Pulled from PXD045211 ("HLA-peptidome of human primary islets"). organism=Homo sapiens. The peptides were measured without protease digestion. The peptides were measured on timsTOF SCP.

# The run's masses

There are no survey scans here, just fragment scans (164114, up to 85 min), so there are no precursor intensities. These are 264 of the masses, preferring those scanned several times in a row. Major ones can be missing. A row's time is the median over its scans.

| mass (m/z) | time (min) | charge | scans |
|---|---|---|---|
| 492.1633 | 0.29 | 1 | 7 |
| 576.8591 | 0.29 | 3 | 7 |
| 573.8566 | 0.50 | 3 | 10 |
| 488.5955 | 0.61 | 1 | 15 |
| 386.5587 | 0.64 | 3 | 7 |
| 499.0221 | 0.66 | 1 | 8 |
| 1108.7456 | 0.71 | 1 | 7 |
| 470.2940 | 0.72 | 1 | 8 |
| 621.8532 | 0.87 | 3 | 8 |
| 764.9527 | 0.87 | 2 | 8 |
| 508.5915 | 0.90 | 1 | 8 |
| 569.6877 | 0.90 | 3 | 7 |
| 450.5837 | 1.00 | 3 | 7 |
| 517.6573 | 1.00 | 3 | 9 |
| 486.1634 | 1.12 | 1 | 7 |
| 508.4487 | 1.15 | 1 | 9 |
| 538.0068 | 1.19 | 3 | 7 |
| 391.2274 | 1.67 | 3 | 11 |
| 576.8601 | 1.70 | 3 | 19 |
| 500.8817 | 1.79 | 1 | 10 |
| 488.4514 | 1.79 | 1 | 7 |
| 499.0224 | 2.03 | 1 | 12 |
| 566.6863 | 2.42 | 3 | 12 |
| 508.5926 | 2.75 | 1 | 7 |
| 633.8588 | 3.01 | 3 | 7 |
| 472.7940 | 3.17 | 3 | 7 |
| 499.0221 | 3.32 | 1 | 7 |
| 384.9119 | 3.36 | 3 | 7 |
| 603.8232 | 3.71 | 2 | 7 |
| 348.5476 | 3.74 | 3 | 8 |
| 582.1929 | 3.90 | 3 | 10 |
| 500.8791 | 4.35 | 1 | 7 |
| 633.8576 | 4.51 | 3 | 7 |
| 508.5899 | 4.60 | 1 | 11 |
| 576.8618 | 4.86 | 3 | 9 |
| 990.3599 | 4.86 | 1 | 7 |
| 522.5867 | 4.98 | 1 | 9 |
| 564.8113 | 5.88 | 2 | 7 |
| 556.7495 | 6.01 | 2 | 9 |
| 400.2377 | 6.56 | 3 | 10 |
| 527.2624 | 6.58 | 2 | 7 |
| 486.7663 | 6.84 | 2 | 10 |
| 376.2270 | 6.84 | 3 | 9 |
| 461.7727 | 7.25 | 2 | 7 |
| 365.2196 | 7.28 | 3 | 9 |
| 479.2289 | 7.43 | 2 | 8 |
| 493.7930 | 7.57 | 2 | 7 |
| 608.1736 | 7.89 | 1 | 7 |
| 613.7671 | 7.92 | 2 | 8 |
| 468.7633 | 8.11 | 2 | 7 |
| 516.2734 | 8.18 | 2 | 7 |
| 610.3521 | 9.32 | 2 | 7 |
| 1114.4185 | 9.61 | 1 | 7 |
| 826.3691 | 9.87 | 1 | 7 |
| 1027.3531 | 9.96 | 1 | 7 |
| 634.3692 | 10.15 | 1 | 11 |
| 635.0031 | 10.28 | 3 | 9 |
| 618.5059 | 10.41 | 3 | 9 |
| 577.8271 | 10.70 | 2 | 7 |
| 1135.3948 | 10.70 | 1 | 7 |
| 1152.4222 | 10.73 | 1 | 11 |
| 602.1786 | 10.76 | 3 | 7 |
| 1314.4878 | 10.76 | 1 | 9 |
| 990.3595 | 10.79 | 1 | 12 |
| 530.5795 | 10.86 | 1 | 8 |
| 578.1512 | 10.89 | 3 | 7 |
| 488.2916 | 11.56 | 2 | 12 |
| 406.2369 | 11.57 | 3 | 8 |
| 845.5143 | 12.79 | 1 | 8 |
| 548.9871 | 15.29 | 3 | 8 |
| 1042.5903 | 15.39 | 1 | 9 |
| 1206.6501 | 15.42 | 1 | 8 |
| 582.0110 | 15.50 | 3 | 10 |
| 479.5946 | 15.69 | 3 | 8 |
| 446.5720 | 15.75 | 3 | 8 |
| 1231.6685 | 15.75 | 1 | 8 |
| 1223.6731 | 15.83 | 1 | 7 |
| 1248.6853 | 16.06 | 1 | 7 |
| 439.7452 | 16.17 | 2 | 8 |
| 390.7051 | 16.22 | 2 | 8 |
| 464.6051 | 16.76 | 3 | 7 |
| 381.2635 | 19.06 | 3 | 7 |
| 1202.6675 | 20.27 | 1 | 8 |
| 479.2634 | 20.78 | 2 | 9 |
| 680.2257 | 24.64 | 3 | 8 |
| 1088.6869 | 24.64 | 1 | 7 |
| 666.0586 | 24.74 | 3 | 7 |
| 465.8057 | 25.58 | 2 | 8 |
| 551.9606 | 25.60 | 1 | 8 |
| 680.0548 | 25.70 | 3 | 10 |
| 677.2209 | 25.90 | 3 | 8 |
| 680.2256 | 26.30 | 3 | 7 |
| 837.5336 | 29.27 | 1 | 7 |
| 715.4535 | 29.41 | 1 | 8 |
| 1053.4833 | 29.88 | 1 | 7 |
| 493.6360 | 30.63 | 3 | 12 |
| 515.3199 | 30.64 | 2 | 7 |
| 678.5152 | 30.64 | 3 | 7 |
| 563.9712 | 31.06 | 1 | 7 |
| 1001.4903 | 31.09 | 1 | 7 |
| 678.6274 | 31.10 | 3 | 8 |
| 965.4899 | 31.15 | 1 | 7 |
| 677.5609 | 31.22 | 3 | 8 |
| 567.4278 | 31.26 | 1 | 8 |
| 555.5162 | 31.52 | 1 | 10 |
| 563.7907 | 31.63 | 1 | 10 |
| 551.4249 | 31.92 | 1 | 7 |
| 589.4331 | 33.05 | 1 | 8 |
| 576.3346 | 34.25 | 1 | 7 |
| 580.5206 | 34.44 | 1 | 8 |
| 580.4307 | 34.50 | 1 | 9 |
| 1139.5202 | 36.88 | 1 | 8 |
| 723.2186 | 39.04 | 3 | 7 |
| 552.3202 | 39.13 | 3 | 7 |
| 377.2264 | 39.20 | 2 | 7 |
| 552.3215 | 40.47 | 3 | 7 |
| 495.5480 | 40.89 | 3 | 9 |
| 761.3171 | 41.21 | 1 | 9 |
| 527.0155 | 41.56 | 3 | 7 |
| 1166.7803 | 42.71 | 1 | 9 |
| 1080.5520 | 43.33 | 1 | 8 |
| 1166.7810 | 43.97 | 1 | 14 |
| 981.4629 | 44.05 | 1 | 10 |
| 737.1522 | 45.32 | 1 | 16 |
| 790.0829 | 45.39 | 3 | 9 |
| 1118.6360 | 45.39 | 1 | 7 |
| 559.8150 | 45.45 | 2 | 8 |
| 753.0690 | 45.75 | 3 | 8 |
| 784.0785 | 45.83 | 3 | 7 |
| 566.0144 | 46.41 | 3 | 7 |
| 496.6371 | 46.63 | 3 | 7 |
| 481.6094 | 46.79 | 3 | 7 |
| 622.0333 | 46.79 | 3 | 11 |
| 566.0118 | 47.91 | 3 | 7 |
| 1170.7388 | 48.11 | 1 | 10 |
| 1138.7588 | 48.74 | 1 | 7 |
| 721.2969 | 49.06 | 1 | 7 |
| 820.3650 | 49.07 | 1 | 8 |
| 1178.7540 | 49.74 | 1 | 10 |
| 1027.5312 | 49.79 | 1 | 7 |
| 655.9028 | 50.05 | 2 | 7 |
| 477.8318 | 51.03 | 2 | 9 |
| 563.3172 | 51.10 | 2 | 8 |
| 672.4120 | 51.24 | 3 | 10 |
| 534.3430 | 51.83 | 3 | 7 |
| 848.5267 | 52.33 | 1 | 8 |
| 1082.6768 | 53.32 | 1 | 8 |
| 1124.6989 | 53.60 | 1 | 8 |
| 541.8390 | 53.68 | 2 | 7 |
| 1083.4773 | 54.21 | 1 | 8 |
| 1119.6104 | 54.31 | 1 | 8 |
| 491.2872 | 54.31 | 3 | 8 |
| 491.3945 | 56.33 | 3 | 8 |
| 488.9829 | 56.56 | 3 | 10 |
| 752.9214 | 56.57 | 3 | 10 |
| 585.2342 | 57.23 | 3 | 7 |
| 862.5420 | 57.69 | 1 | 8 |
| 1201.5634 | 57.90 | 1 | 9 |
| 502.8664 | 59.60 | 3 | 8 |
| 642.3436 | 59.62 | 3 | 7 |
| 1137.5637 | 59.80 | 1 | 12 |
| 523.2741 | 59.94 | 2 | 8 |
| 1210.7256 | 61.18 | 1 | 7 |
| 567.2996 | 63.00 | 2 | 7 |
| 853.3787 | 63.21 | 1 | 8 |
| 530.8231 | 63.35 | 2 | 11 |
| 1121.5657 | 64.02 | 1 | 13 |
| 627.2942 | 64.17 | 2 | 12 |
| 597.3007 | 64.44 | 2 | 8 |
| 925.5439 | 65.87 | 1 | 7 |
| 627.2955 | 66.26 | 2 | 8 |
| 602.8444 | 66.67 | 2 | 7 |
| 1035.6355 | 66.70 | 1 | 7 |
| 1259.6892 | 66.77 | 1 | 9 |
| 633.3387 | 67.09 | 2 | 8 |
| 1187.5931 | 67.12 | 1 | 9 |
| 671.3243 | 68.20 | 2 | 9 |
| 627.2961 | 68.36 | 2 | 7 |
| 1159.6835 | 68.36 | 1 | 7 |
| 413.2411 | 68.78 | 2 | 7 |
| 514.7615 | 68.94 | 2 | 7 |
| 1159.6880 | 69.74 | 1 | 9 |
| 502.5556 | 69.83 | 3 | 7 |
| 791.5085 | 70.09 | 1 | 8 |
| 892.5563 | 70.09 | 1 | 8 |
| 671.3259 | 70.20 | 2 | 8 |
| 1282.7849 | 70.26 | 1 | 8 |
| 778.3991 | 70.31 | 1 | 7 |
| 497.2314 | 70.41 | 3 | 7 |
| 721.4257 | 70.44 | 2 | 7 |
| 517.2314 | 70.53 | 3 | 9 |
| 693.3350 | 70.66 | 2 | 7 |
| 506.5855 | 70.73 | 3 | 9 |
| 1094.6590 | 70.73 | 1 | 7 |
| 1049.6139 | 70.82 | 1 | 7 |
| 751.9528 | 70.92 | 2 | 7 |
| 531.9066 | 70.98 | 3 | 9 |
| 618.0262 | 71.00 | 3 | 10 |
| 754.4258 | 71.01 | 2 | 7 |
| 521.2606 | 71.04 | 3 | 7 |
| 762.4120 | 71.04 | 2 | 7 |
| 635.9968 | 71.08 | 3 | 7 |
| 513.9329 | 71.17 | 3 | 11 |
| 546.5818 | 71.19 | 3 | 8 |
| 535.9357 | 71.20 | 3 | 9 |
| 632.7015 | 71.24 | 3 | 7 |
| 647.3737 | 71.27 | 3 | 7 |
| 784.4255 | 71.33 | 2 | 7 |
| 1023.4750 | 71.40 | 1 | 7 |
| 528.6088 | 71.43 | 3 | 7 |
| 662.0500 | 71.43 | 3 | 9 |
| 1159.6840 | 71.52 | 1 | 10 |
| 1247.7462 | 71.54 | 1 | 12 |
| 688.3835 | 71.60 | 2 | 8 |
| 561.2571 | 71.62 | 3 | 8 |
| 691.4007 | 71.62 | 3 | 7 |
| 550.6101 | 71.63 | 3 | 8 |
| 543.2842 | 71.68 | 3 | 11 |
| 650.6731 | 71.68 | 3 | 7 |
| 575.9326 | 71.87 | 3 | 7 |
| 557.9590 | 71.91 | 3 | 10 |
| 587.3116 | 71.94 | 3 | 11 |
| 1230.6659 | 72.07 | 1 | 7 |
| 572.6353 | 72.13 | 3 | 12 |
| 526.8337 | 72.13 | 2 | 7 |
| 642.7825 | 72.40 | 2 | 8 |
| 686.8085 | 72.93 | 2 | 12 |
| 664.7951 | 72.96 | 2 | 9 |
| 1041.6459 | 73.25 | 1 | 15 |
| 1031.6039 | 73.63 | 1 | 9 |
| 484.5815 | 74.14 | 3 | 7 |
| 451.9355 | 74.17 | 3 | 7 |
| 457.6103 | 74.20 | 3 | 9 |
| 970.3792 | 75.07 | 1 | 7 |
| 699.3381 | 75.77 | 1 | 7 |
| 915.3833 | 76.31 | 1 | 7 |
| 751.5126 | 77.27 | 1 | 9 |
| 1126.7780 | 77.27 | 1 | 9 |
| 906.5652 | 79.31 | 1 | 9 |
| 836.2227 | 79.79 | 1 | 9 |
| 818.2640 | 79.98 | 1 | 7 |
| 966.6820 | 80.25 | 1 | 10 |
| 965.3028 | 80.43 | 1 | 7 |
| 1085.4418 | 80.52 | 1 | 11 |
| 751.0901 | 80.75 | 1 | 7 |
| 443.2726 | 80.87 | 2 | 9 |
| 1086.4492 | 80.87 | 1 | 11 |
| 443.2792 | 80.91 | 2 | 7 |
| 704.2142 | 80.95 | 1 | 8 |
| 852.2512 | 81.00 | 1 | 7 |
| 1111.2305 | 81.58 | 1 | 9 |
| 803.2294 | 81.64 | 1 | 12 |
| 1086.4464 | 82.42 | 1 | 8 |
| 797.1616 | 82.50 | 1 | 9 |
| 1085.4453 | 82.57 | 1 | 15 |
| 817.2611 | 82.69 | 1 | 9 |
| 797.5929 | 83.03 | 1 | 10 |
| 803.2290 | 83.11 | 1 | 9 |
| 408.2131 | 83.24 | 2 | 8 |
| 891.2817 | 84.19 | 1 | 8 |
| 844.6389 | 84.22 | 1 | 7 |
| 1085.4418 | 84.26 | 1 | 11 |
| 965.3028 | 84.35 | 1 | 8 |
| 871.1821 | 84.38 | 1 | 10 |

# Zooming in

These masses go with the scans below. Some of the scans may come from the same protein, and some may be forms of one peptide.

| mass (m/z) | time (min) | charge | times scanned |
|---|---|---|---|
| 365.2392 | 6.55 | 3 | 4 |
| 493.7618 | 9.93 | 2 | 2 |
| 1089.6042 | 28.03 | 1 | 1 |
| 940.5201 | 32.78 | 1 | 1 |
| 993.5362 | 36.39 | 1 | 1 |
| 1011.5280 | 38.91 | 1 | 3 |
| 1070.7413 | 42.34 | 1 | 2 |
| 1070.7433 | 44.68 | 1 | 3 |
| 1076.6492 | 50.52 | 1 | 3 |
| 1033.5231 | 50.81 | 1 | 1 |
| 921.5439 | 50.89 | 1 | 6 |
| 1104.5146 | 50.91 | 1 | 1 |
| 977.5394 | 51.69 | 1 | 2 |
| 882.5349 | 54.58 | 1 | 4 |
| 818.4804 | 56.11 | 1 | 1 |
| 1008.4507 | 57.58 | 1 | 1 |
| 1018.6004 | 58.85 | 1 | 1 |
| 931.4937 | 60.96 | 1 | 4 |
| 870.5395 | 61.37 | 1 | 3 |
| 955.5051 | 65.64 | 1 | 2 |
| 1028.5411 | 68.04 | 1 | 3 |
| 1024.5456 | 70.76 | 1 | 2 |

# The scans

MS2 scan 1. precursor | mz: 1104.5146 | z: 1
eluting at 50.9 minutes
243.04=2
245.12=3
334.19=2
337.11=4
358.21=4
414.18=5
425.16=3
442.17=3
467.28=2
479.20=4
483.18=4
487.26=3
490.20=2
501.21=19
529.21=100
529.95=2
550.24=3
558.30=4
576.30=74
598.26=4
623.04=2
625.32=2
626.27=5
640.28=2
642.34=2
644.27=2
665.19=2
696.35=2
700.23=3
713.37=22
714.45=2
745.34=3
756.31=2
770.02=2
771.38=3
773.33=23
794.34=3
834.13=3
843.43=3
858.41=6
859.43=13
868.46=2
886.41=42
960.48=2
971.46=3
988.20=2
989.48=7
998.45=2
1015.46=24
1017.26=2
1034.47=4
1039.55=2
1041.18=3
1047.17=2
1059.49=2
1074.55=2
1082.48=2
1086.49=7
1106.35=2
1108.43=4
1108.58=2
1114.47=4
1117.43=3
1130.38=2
Explained peaks:
y5	576.30
y6	713.37
y8	989.48
b4	529.21
b5	626.27
b6	773.33
b7	886.41
b8	1015.46
y5-18	558.30
y8-18	971.46
a4	501.21
a5	598.26
a6	745.34
a7	858.41
precursor-18	1086.49
internal-PFI	358.21
internal-EFH	414.18
internal-PFIE	487.26
First choice: DEFHPFIEA
Match confidence: secure, 99%

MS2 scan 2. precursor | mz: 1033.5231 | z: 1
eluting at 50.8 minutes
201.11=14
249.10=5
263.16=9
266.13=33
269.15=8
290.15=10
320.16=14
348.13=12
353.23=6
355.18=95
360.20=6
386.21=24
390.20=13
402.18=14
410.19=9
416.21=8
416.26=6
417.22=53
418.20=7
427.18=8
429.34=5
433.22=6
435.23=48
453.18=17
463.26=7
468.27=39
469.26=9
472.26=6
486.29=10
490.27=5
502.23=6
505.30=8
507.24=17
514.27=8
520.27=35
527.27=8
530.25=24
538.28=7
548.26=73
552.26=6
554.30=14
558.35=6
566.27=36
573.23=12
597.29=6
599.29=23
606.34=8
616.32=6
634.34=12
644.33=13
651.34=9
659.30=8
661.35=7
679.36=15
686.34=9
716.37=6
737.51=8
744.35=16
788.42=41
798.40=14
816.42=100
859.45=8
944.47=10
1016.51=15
Explained peaks:
y3	355.18
y4	468.27
y5	599.29
y6	686.34
b4	435.23
b5	566.27
b6	679.36
b7	816.42
b8	944.47
b4-18	417.22
b5-18	548.26
b6-18	661.35
b7-18	798.40
a5	538.28
a7	788.42
precursor-17	1016.51
internal-HQ	266.13
y4 M+1	469.26
First choice: SLFSMLHQA
Match confidence: secure, 99%

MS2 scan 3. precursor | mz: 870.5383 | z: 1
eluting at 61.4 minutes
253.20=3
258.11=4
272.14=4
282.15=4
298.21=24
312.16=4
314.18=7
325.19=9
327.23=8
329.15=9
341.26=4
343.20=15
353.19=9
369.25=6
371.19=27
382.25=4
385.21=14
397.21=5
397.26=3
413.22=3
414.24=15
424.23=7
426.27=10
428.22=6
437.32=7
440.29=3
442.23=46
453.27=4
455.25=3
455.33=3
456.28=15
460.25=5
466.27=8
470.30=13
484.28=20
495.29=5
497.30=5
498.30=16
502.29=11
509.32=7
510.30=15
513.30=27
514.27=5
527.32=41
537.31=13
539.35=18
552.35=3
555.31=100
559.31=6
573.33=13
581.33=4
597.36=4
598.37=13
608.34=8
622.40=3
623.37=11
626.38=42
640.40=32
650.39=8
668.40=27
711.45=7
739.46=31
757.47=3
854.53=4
Explained peaks:
y5	502.29
y6	573.33
b3	298.21
b4	369.25
b5	498.30
b6	555.31
b7	668.40
y5-18	484.28
b6-18	537.31
b7-18	650.39
a4	341.26
a5	470.30
a6	527.32
a7	640.40
internal-AEG	258.11
internal-IAE	314.18
internal-IAEG	371.19
First choice: ALIAEGIAL
Match confidence: secure, 99%

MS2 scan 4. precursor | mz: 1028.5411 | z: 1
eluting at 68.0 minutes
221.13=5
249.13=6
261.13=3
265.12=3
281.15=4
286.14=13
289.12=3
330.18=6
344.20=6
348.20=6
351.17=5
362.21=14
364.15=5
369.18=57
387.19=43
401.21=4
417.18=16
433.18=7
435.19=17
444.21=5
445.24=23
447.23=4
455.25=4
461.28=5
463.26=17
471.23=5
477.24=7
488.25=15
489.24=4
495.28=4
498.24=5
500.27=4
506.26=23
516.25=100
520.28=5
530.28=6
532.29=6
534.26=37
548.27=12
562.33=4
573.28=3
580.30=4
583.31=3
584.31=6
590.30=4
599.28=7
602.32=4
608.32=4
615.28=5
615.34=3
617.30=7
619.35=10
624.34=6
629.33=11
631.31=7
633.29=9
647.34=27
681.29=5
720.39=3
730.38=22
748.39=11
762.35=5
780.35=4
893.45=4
Explained peaks:
y2	281.15
y4	495.28
b3	286.14
b4	387.19
b5	534.26
b6	647.34
b7	748.39
y5-18	624.34
b4-18	369.18
b5-18	516.25
b6-18	629.33
b7-18	730.38
b8-18	893.45
a5	506.26
a6	619.35
a7	720.39
internal-TF-28	221.13
internal-TF	249.13
internal-TY	265.12
internal-VTF-18	330.18
internal-TFI-18	344.20
internal-VTF	348.20
internal-TFI	362.21
internal-VTFI	461.28
internal-TFIT	463.26
First choice: DAVTFITYV
Match confidence: secure, 99%

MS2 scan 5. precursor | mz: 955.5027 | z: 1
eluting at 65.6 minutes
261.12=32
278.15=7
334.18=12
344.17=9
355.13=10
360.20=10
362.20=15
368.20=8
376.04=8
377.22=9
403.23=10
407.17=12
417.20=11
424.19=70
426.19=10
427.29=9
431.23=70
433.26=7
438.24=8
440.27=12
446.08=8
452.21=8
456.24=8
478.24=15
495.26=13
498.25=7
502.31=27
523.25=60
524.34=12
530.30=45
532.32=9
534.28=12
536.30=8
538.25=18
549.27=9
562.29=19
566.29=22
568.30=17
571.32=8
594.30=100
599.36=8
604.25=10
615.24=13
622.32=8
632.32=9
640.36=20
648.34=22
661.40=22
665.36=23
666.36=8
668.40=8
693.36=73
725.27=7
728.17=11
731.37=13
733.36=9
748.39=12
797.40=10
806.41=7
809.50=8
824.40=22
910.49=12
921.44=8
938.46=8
Explained peaks:
y4	433.26
y5	532.32
b2	261.12
b3	424.19
b4	523.25
b5	594.30
b6	693.36
b7	824.40
b7-18	806.41
a4	495.26
a6	665.36
precursor-17	938.46
internal-YVA	334.18
internal-PYV	360.20
internal-PYVA	431.23
internal-PYVAV	530.30
a6 M+1	666.36
First choice: YPYVAVML
Match confidence: secure, 99%

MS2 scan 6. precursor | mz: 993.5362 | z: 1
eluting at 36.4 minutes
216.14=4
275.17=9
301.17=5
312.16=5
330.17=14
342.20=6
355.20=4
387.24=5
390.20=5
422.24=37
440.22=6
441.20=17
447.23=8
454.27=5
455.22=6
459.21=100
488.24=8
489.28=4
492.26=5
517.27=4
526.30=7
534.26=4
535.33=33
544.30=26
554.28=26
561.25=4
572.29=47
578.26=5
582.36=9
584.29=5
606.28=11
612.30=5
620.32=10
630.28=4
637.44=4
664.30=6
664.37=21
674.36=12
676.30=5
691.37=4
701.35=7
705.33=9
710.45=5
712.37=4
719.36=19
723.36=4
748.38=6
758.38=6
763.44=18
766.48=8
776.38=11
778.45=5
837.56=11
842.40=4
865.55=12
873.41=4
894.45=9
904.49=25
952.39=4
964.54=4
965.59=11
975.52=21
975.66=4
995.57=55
Explained peaks:
y3	275.17
y4	422.24
y5	535.33
y6	664.37
y7	763.44
b3	330.17
b4	459.21
b5	572.29
b6	719.36
b7	776.38
b8	904.49
b4-18	441.20
b5-18	554.28
b6-18	701.35
b7-18	758.38
a5	544.30
a6	691.37
a7	748.38
precursor-18	975.52
internal-VEI	342.20
internal-EIF	390.20
internal-EIFG	447.23
internal-VEIF	489.28
First choice: TEVEIFGKA
Match confidence: secure, 99%

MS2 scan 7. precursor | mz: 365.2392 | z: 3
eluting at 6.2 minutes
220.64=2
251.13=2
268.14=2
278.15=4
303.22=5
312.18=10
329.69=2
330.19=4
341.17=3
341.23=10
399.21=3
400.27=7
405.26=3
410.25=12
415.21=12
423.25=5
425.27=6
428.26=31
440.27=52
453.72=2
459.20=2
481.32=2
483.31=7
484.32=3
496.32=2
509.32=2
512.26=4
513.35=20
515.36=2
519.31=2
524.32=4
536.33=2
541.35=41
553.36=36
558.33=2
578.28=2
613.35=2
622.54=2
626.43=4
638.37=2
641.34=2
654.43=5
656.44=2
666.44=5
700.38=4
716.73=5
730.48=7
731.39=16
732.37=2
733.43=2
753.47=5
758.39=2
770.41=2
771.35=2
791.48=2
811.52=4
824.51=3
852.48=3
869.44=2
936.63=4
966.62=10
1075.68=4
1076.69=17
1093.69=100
Explained peaks:
y2	303.22
y3	440.27
y3^2	220.64
y4	553.36
y5	666.44
y6	753.47
y7	824.51
b3	341.23
b4	428.26
b5	541.35
b6	654.43
b7	791.48
y3-17	423.25
y4-17	536.33
b4-18	410.25
b5-17	524.32
a4	400.27
a5	513.35
a6	626.43
precursor	1093.69
First choice: RIASLLHRK
Match confidence: secure, 99%

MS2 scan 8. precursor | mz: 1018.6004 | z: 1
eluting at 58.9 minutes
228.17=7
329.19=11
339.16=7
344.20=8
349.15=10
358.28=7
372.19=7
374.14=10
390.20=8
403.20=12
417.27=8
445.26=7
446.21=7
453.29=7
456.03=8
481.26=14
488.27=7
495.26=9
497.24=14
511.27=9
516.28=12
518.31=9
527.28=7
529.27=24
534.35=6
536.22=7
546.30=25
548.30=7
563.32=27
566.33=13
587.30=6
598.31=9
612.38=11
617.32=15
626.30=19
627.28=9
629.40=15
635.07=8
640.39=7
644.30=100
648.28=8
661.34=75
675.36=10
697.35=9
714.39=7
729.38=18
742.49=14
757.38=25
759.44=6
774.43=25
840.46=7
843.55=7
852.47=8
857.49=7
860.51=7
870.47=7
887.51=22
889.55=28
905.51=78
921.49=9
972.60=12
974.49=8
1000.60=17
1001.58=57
Explained peaks:
y5	629.40
y6	742.49
y7	889.55
b3	390.20
b4	546.30
b5	661.34
b6	774.43
b7	887.51
y5-17	612.38
b5-17	644.30
a4	518.31
precursor-18	1000.60
precursor-17	1001.58
First choice: EFIRDILL
Match confidence: uncertain, 50%
Other candidates: EFIRDILI, uncertain, 50%
I/L variants: identical fragment masses.

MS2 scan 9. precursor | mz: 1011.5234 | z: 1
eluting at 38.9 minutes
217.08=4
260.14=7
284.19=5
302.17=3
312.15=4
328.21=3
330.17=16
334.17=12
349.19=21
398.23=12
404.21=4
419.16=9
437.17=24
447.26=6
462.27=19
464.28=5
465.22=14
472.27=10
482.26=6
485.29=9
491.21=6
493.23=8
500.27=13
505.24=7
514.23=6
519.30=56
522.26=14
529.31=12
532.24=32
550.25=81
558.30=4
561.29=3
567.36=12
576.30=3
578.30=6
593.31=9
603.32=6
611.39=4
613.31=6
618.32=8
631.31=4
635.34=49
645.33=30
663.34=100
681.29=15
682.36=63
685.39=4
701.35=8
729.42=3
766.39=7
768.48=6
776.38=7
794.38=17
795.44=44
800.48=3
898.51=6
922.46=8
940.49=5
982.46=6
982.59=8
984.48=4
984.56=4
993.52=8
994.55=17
Explained peaks:
y3	349.19
y4	462.27
y5	519.30
y6	682.36
y7	795.44
b2	217.08
b3	330.17
b4	493.23
b5	550.25
b6	663.34
b7	794.38
b8	922.46
b5-18	532.24
b6-18	645.33
b7-18	776.38
a3	302.17
a5	522.26
a6	635.34
a7	766.39
precursor-18	993.52
internal-MK	260.14
internal-IYG	334.17
internal-IYGL	447.26
internal-YGLM	465.22
First choice: SEIYGLMKA
Match confidence: secure, 99%

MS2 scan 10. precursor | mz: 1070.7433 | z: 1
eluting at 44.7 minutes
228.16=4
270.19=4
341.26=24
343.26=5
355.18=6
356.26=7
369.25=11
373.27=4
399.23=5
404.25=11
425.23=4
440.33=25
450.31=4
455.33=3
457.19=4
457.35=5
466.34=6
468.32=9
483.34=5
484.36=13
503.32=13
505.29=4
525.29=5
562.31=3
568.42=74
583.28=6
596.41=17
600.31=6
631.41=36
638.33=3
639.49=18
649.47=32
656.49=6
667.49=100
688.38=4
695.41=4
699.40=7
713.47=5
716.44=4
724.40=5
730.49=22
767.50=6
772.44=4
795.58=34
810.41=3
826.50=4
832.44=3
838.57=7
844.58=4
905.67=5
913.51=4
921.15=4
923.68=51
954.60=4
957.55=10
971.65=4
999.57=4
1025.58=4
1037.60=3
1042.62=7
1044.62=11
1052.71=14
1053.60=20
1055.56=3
Explained peaks:
y3	404.25
y4	503.32
y5	631.41
y6	730.49
y8	971.65
b3	341.26
b4	440.33
b5	568.42
b6	667.49
b7	795.58
b8	923.68
y6-17	713.47
b6-18	649.47
b8-18	905.67
a6	639.49
precursor-18	1052.71
internal-VKVK	455.33
internal-KVKK	484.36
First choice: VKIVKVKKE
Match confidence: secure, 99%

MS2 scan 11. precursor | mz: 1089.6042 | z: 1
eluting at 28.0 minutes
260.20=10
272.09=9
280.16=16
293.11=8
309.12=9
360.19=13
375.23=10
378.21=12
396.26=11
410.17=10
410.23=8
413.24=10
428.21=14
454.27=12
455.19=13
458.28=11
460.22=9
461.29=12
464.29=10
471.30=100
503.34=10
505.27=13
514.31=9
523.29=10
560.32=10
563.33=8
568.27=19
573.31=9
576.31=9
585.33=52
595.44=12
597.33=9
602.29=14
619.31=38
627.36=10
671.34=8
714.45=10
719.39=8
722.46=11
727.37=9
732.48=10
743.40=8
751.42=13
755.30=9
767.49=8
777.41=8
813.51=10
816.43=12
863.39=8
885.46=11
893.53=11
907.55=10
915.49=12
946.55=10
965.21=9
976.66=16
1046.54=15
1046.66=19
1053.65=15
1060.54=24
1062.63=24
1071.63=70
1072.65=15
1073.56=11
Explained peaks:
y2	260.20
y4	471.30
y5	585.33
b4	505.27
b5	619.31
y4-17	454.27
b5-17	602.29
precursor-18	1071.63
internal-ENPN	455.19
precursor-18 M+1	1072.65
First choice: VLYENPNLK
Match confidence: probable, 90%

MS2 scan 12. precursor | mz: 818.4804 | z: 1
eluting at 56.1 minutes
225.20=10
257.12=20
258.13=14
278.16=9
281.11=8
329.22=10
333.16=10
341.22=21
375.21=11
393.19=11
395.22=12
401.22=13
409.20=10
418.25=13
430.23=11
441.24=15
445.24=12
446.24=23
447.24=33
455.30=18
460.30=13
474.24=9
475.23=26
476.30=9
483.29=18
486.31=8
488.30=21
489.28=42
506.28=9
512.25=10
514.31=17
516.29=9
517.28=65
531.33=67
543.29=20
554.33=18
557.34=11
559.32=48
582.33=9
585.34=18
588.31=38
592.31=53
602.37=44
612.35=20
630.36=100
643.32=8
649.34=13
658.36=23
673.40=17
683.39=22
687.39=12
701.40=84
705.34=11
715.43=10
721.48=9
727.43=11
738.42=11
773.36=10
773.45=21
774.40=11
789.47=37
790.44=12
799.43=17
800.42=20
Explained peaks:
y6	445.24
y7	592.31
b5	488.30
b6	559.32
b7	630.36
b8	701.40
b7-18	612.35
b8-18	683.39
a5	460.30
a6	531.33
a7	602.37
a8	673.40
internal-GGAA	257.12
internal-FGGA	333.16
internal-LFGG	375.21
First choice: LLFGGAAAV
Match confidence: secure, 99%

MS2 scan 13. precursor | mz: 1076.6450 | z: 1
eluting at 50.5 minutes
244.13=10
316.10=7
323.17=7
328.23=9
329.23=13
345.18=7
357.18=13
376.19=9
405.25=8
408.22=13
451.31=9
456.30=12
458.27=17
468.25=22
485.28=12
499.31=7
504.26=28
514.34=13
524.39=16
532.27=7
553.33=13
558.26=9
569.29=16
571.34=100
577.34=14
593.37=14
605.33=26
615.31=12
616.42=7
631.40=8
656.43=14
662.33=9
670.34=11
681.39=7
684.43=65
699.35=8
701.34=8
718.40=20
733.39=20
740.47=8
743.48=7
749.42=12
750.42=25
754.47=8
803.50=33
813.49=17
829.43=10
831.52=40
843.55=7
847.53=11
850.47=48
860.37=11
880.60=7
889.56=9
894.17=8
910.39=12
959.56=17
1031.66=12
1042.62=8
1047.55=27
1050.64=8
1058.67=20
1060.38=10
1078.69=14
Explained peaks:
y6	749.42
y7	850.47
b3	328.23
b5	571.34
b6	684.43
b7	831.52
b8	959.56
b5-18	553.33
b7-18	813.49
a6	656.43
a7	803.50
internal-TKD	345.18
internal-DLF	376.19
internal-ITKD	458.27
First choice: IITKDLFQV
Match confidence: secure, 99%

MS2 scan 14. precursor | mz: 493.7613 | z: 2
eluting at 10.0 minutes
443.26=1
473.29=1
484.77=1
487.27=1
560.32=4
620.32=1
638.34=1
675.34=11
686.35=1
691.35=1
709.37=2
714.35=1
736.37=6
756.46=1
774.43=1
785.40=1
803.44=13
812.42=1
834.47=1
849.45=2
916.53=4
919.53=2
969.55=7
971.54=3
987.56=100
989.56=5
Explained peaks:
y7	736.37
y8	849.45
b6	638.34
b7	709.37
b6-18	620.32
b7-18	691.35
First choice: HINSVSAMK
Match confidence: probable, 90%

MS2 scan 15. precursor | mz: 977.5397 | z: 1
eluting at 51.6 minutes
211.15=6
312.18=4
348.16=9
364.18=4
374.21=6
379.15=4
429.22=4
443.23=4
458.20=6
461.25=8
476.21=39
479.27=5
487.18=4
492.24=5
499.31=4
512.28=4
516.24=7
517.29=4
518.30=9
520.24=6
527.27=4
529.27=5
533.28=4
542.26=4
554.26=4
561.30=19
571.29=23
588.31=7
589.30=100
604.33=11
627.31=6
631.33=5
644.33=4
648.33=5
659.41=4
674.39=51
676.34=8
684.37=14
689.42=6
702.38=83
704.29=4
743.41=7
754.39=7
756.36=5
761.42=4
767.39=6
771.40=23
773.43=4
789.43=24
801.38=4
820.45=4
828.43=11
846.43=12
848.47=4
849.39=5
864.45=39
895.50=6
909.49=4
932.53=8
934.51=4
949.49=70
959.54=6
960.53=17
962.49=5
Explained peaks:
y5	517.29
y6	604.33
y7	767.39
y8	864.45
b2	211.15
b3	374.21
b4	461.25
b5	589.30
b6	702.38
b7	789.43
b8	846.43
b4-18	443.23
b5-18	571.29
b6-18	684.37
b7-18	771.40
b8-18	828.43
a5	561.30
a6	674.39
a7	761.42
precursor-18	959.54
precursor-17	960.53
internal-PYS	348.16
internal-PYSQ	476.21
internal-YSQI	492.24
internal-PYSQIS	676.34
First choice: LPYSQISGL
Match confidence: secure, 99%

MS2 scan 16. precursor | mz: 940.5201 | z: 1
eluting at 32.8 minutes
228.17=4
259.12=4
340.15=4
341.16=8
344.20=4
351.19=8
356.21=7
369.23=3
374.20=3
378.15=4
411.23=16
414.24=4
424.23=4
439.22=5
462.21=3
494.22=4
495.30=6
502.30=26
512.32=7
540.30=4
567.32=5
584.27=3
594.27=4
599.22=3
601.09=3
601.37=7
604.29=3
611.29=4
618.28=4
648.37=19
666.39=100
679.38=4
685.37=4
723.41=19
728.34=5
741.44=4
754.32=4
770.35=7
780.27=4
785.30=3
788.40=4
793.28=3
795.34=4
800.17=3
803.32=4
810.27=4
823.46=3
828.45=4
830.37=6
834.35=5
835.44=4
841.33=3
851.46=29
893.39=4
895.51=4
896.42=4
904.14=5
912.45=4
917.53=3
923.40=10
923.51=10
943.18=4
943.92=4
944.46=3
Explained peaks:
y4	374.20
y5	502.30
y6	601.37
b3	340.15
b4	439.22
b5	567.32
b6	666.39
b7	723.41
b8	851.46
b6-18	648.37
a4	411.23
a8	823.46
precursor-17	923.51
internal-VK	228.17
First choice: (-17.03)-QEVVKVGQA
Match confidence: secure, 99%

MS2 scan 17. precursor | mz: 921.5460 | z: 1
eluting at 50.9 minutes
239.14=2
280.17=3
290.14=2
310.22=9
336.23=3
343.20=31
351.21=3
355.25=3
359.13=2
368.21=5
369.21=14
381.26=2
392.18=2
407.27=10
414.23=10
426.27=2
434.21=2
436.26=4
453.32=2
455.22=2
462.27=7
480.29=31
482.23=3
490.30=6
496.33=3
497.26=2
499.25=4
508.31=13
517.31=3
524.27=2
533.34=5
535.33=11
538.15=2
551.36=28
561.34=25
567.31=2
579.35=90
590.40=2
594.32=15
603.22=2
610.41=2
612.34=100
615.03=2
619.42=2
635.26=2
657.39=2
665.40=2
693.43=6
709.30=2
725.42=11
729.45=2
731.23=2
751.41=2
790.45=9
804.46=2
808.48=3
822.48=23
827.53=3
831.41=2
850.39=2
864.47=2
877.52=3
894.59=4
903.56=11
Explained peaks:
y3	343.20
y4	414.23
y6	612.34
y7	725.42
y8	822.48
b3	310.22
b4	407.27
b5	508.31
b6	579.35
b8	790.45
y6-18	594.32
y8-18	804.46
b5-18	490.30
b6-18	561.34
a6	551.36
internal-PLPTA	480.29
First choice: VPLPTAPNI
Match confidence: secure, 99%

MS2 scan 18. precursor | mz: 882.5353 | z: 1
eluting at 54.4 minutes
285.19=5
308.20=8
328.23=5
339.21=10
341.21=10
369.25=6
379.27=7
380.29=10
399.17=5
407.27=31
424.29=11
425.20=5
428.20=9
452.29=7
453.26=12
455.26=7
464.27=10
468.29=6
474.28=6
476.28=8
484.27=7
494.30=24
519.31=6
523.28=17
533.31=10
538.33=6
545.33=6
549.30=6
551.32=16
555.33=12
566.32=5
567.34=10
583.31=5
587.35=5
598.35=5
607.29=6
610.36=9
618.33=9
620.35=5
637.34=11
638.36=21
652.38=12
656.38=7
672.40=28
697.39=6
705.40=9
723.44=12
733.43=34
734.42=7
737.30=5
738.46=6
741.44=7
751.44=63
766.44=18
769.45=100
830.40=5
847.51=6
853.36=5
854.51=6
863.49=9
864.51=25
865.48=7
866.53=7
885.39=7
Explained peaks:
y5	476.28
y7	672.40
y8	769.45
b3	308.20
b4	407.27
b5	494.30
b6	551.32
b7	638.36
b8	751.44
b6-18	533.31
b7-18	620.35
b8-18	733.43
a4	379.27
a7	610.36
a8	723.44
precursor-18	864.51
b8-18 M+1	734.42
First choice: LPPVSGSII
Match confidence: secure, 99%

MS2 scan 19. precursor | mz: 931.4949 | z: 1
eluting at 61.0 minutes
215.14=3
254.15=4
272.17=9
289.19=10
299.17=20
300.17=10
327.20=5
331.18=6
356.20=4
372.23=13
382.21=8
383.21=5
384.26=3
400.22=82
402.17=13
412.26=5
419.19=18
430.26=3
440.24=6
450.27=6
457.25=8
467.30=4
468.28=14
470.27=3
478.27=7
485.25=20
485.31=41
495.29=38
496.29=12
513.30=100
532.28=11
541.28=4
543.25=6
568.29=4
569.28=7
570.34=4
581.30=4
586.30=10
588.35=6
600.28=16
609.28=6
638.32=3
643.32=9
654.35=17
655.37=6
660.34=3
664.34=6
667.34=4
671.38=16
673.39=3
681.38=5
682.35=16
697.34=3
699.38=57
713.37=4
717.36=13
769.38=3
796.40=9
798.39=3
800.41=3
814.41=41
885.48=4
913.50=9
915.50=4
Explained peaks:
y3	419.19
y4	532.28
y5	660.34
y6	717.36
b2	215.14
b4	400.22
b5	513.30
b6	699.38
b7	814.41
b4-18	382.21
b5-18	495.29
b6-18	681.38
b6-17	682.35
b7-18	796.40
a4	372.23
a5	485.31
a6	671.38
internal-LGQ	299.17
internal-IW	300.17
internal-LGQI	412.26
internal-GQIW	485.25
internal-QIWD	543.25
b5-18 M+1	496.29
First choice: TLGQIWDV
Match confidence: secure, 99%

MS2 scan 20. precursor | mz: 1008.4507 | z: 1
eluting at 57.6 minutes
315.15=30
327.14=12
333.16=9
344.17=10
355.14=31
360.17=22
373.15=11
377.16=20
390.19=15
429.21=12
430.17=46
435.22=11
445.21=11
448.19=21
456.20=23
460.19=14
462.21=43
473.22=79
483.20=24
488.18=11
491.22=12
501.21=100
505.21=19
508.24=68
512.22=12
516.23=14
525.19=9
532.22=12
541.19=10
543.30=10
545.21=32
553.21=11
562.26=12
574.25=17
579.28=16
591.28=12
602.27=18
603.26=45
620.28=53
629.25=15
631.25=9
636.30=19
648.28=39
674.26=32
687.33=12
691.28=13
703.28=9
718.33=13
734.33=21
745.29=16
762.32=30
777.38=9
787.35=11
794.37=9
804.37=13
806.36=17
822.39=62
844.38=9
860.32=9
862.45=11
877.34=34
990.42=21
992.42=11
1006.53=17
Explained peaks:
y4	508.24
y5	579.28
y6	636.30
y7	822.39
b3	373.15
b4	430.17
b5	501.21
b6	648.28
b7	762.32
b8	877.34
y4-17	491.22
y5-17	562.26
y7-18	804.37
b5-18	483.20
b7-17	745.29
b8-17	860.32
a5	473.22
a6	620.28
a7	734.33
precursor-18	990.42
internal-AFN	333.16
internal-AFND	448.19
internal-WGAF	462.21
First choice: GEWGAFNDI
Match confidence: secure, 99%

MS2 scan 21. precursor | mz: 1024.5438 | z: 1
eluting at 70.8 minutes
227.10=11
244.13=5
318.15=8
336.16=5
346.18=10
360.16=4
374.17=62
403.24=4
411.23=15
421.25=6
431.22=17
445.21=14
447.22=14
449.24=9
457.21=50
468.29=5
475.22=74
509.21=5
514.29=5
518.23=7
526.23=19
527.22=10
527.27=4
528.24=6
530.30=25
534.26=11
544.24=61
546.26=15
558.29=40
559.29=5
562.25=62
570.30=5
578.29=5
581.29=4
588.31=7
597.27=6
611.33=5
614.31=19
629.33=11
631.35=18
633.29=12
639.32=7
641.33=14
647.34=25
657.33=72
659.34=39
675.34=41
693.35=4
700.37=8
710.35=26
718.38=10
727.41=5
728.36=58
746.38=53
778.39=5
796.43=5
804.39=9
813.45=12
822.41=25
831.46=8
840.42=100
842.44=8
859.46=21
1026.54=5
Explained peaks:
y7	840.42
b4	411.23
b5	558.29
b6	659.34
b7	746.38
b8	859.46
y4-18	449.24
y7-18	822.41
b6-18	641.33
b7-18	728.36
a5	530.30
a6	631.35
a7	718.38
a8	831.46
internal-FTS-18	318.15
internal-FTS	336.16
internal-PEF	374.17
internal-PEFT	475.22
internal-PEFTS	562.25
internal-PEFTSI	675.34
First choice: ALPEFTSIF
Match confidence: secure, 99%

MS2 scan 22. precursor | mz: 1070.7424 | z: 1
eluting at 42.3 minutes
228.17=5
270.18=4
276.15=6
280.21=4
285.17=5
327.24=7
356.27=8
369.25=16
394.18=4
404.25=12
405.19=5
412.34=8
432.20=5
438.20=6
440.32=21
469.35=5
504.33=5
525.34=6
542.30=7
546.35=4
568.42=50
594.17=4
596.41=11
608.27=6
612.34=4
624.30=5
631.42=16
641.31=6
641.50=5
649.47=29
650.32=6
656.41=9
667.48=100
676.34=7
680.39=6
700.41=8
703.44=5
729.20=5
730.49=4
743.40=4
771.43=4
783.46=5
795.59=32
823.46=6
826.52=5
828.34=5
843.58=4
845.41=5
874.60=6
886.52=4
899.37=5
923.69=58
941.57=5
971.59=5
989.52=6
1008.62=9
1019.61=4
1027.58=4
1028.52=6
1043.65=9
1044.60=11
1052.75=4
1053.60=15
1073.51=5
The same precursor as scan 10, but 2 min earlier. Recurring here: scan 10's b4, b5, b6, b7, b8, y3, y5 and y6.
Explained peaks:
y2	276.15
y3	404.25
y5	631.42
y6	730.49
y7	843.58
b2	228.17
b4	440.32
b5	568.42
b6	667.48
b7	795.59
b8	923.69
y7-17	826.52
b6-18	649.47
a4	412.34
precursor-18	1052.75
internal-VKV	327.24
internal-KVK	356.27
internal-KIVK	469.35
First choice: VKIVKVKKE
Match confidence: secure, 99%

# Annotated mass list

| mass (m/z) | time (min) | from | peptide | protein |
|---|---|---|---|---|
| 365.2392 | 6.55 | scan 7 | RIASLLHRK | CDC5L |
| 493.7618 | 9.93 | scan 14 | HINSVSAMK | DYNC1H1 |
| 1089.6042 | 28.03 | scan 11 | VLYENPNLK | DYNC1H1 |
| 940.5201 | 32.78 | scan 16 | (-17.03)-QEVVKVGQA | CDC5L |
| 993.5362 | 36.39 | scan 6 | TEVEIFGKA | DYNC1H1 |
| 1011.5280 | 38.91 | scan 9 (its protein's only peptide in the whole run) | SEIYGLMKA | GK3 (rests on one peptide) |
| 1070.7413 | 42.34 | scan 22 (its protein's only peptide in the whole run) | VKIVKVKKE | ATP5F1EP2 (or a close relative) (rests on one peptide) |
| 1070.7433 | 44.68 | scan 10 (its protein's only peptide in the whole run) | VKIVKVKKE | ATP5F1EP2 (or a close relative) (rests on one peptide) |
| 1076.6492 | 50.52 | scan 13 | IITKDLFQV | DYNC1H1 |
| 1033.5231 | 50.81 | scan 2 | SLFSMLHQA | DYNC1H1 |
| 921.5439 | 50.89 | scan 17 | VPLPTAPNI | DYNC1H1 |
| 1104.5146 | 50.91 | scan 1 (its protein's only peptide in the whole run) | DEFHPFIEA | NFIX (or a close relative) (rests on one peptide) |
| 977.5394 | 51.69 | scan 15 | LPYSQISGL | PIGS |
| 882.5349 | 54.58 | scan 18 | LPPVSGSII | DYNC1H1 |
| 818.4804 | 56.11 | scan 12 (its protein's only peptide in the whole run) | LLFGGAAAV | BCL2L13 (rests on one peptide) |
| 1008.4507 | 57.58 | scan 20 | GEWGAFNDI | DYNC1H1 |
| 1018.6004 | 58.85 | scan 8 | EFIRDILL (I or L uncertain) | EHF (or a close relative) |
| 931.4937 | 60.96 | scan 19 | TLGQIWDV | DYNC1H1 |
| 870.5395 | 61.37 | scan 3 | ALIAEGIAL | DYNC1H1 |
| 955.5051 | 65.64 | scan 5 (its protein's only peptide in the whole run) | YPYVAVML | COMMD6 (rests on one peptide) |
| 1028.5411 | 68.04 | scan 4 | DAVTFITYV | DYNC1H1 |
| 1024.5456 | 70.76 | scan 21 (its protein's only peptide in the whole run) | ALPEFTSIF | KLF5 (rests on one peptide) |

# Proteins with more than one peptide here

- Scans 2, 3, 4, 6, 11, 13, 14, 17, 18, 19 and 20: 11 peptides of Cytoplasmic dynein 1 heavy chain 1 (DYNC1H1, Q14204). These scans cover residues 641-649, 814-822, 1165-1173, 1216-1224, 1430-1437, 1500-1508, 1722-1730, 2457-2465, 2524-2532, 3839-3847 and 3858-3866 of its 4646 residues.
- Scans 7 and 16: 2 peptides of Cell division cycle 5-like protein (CDC5L, Q99459). These scans cover residues 33-41 and 308-316 of its 802 residues.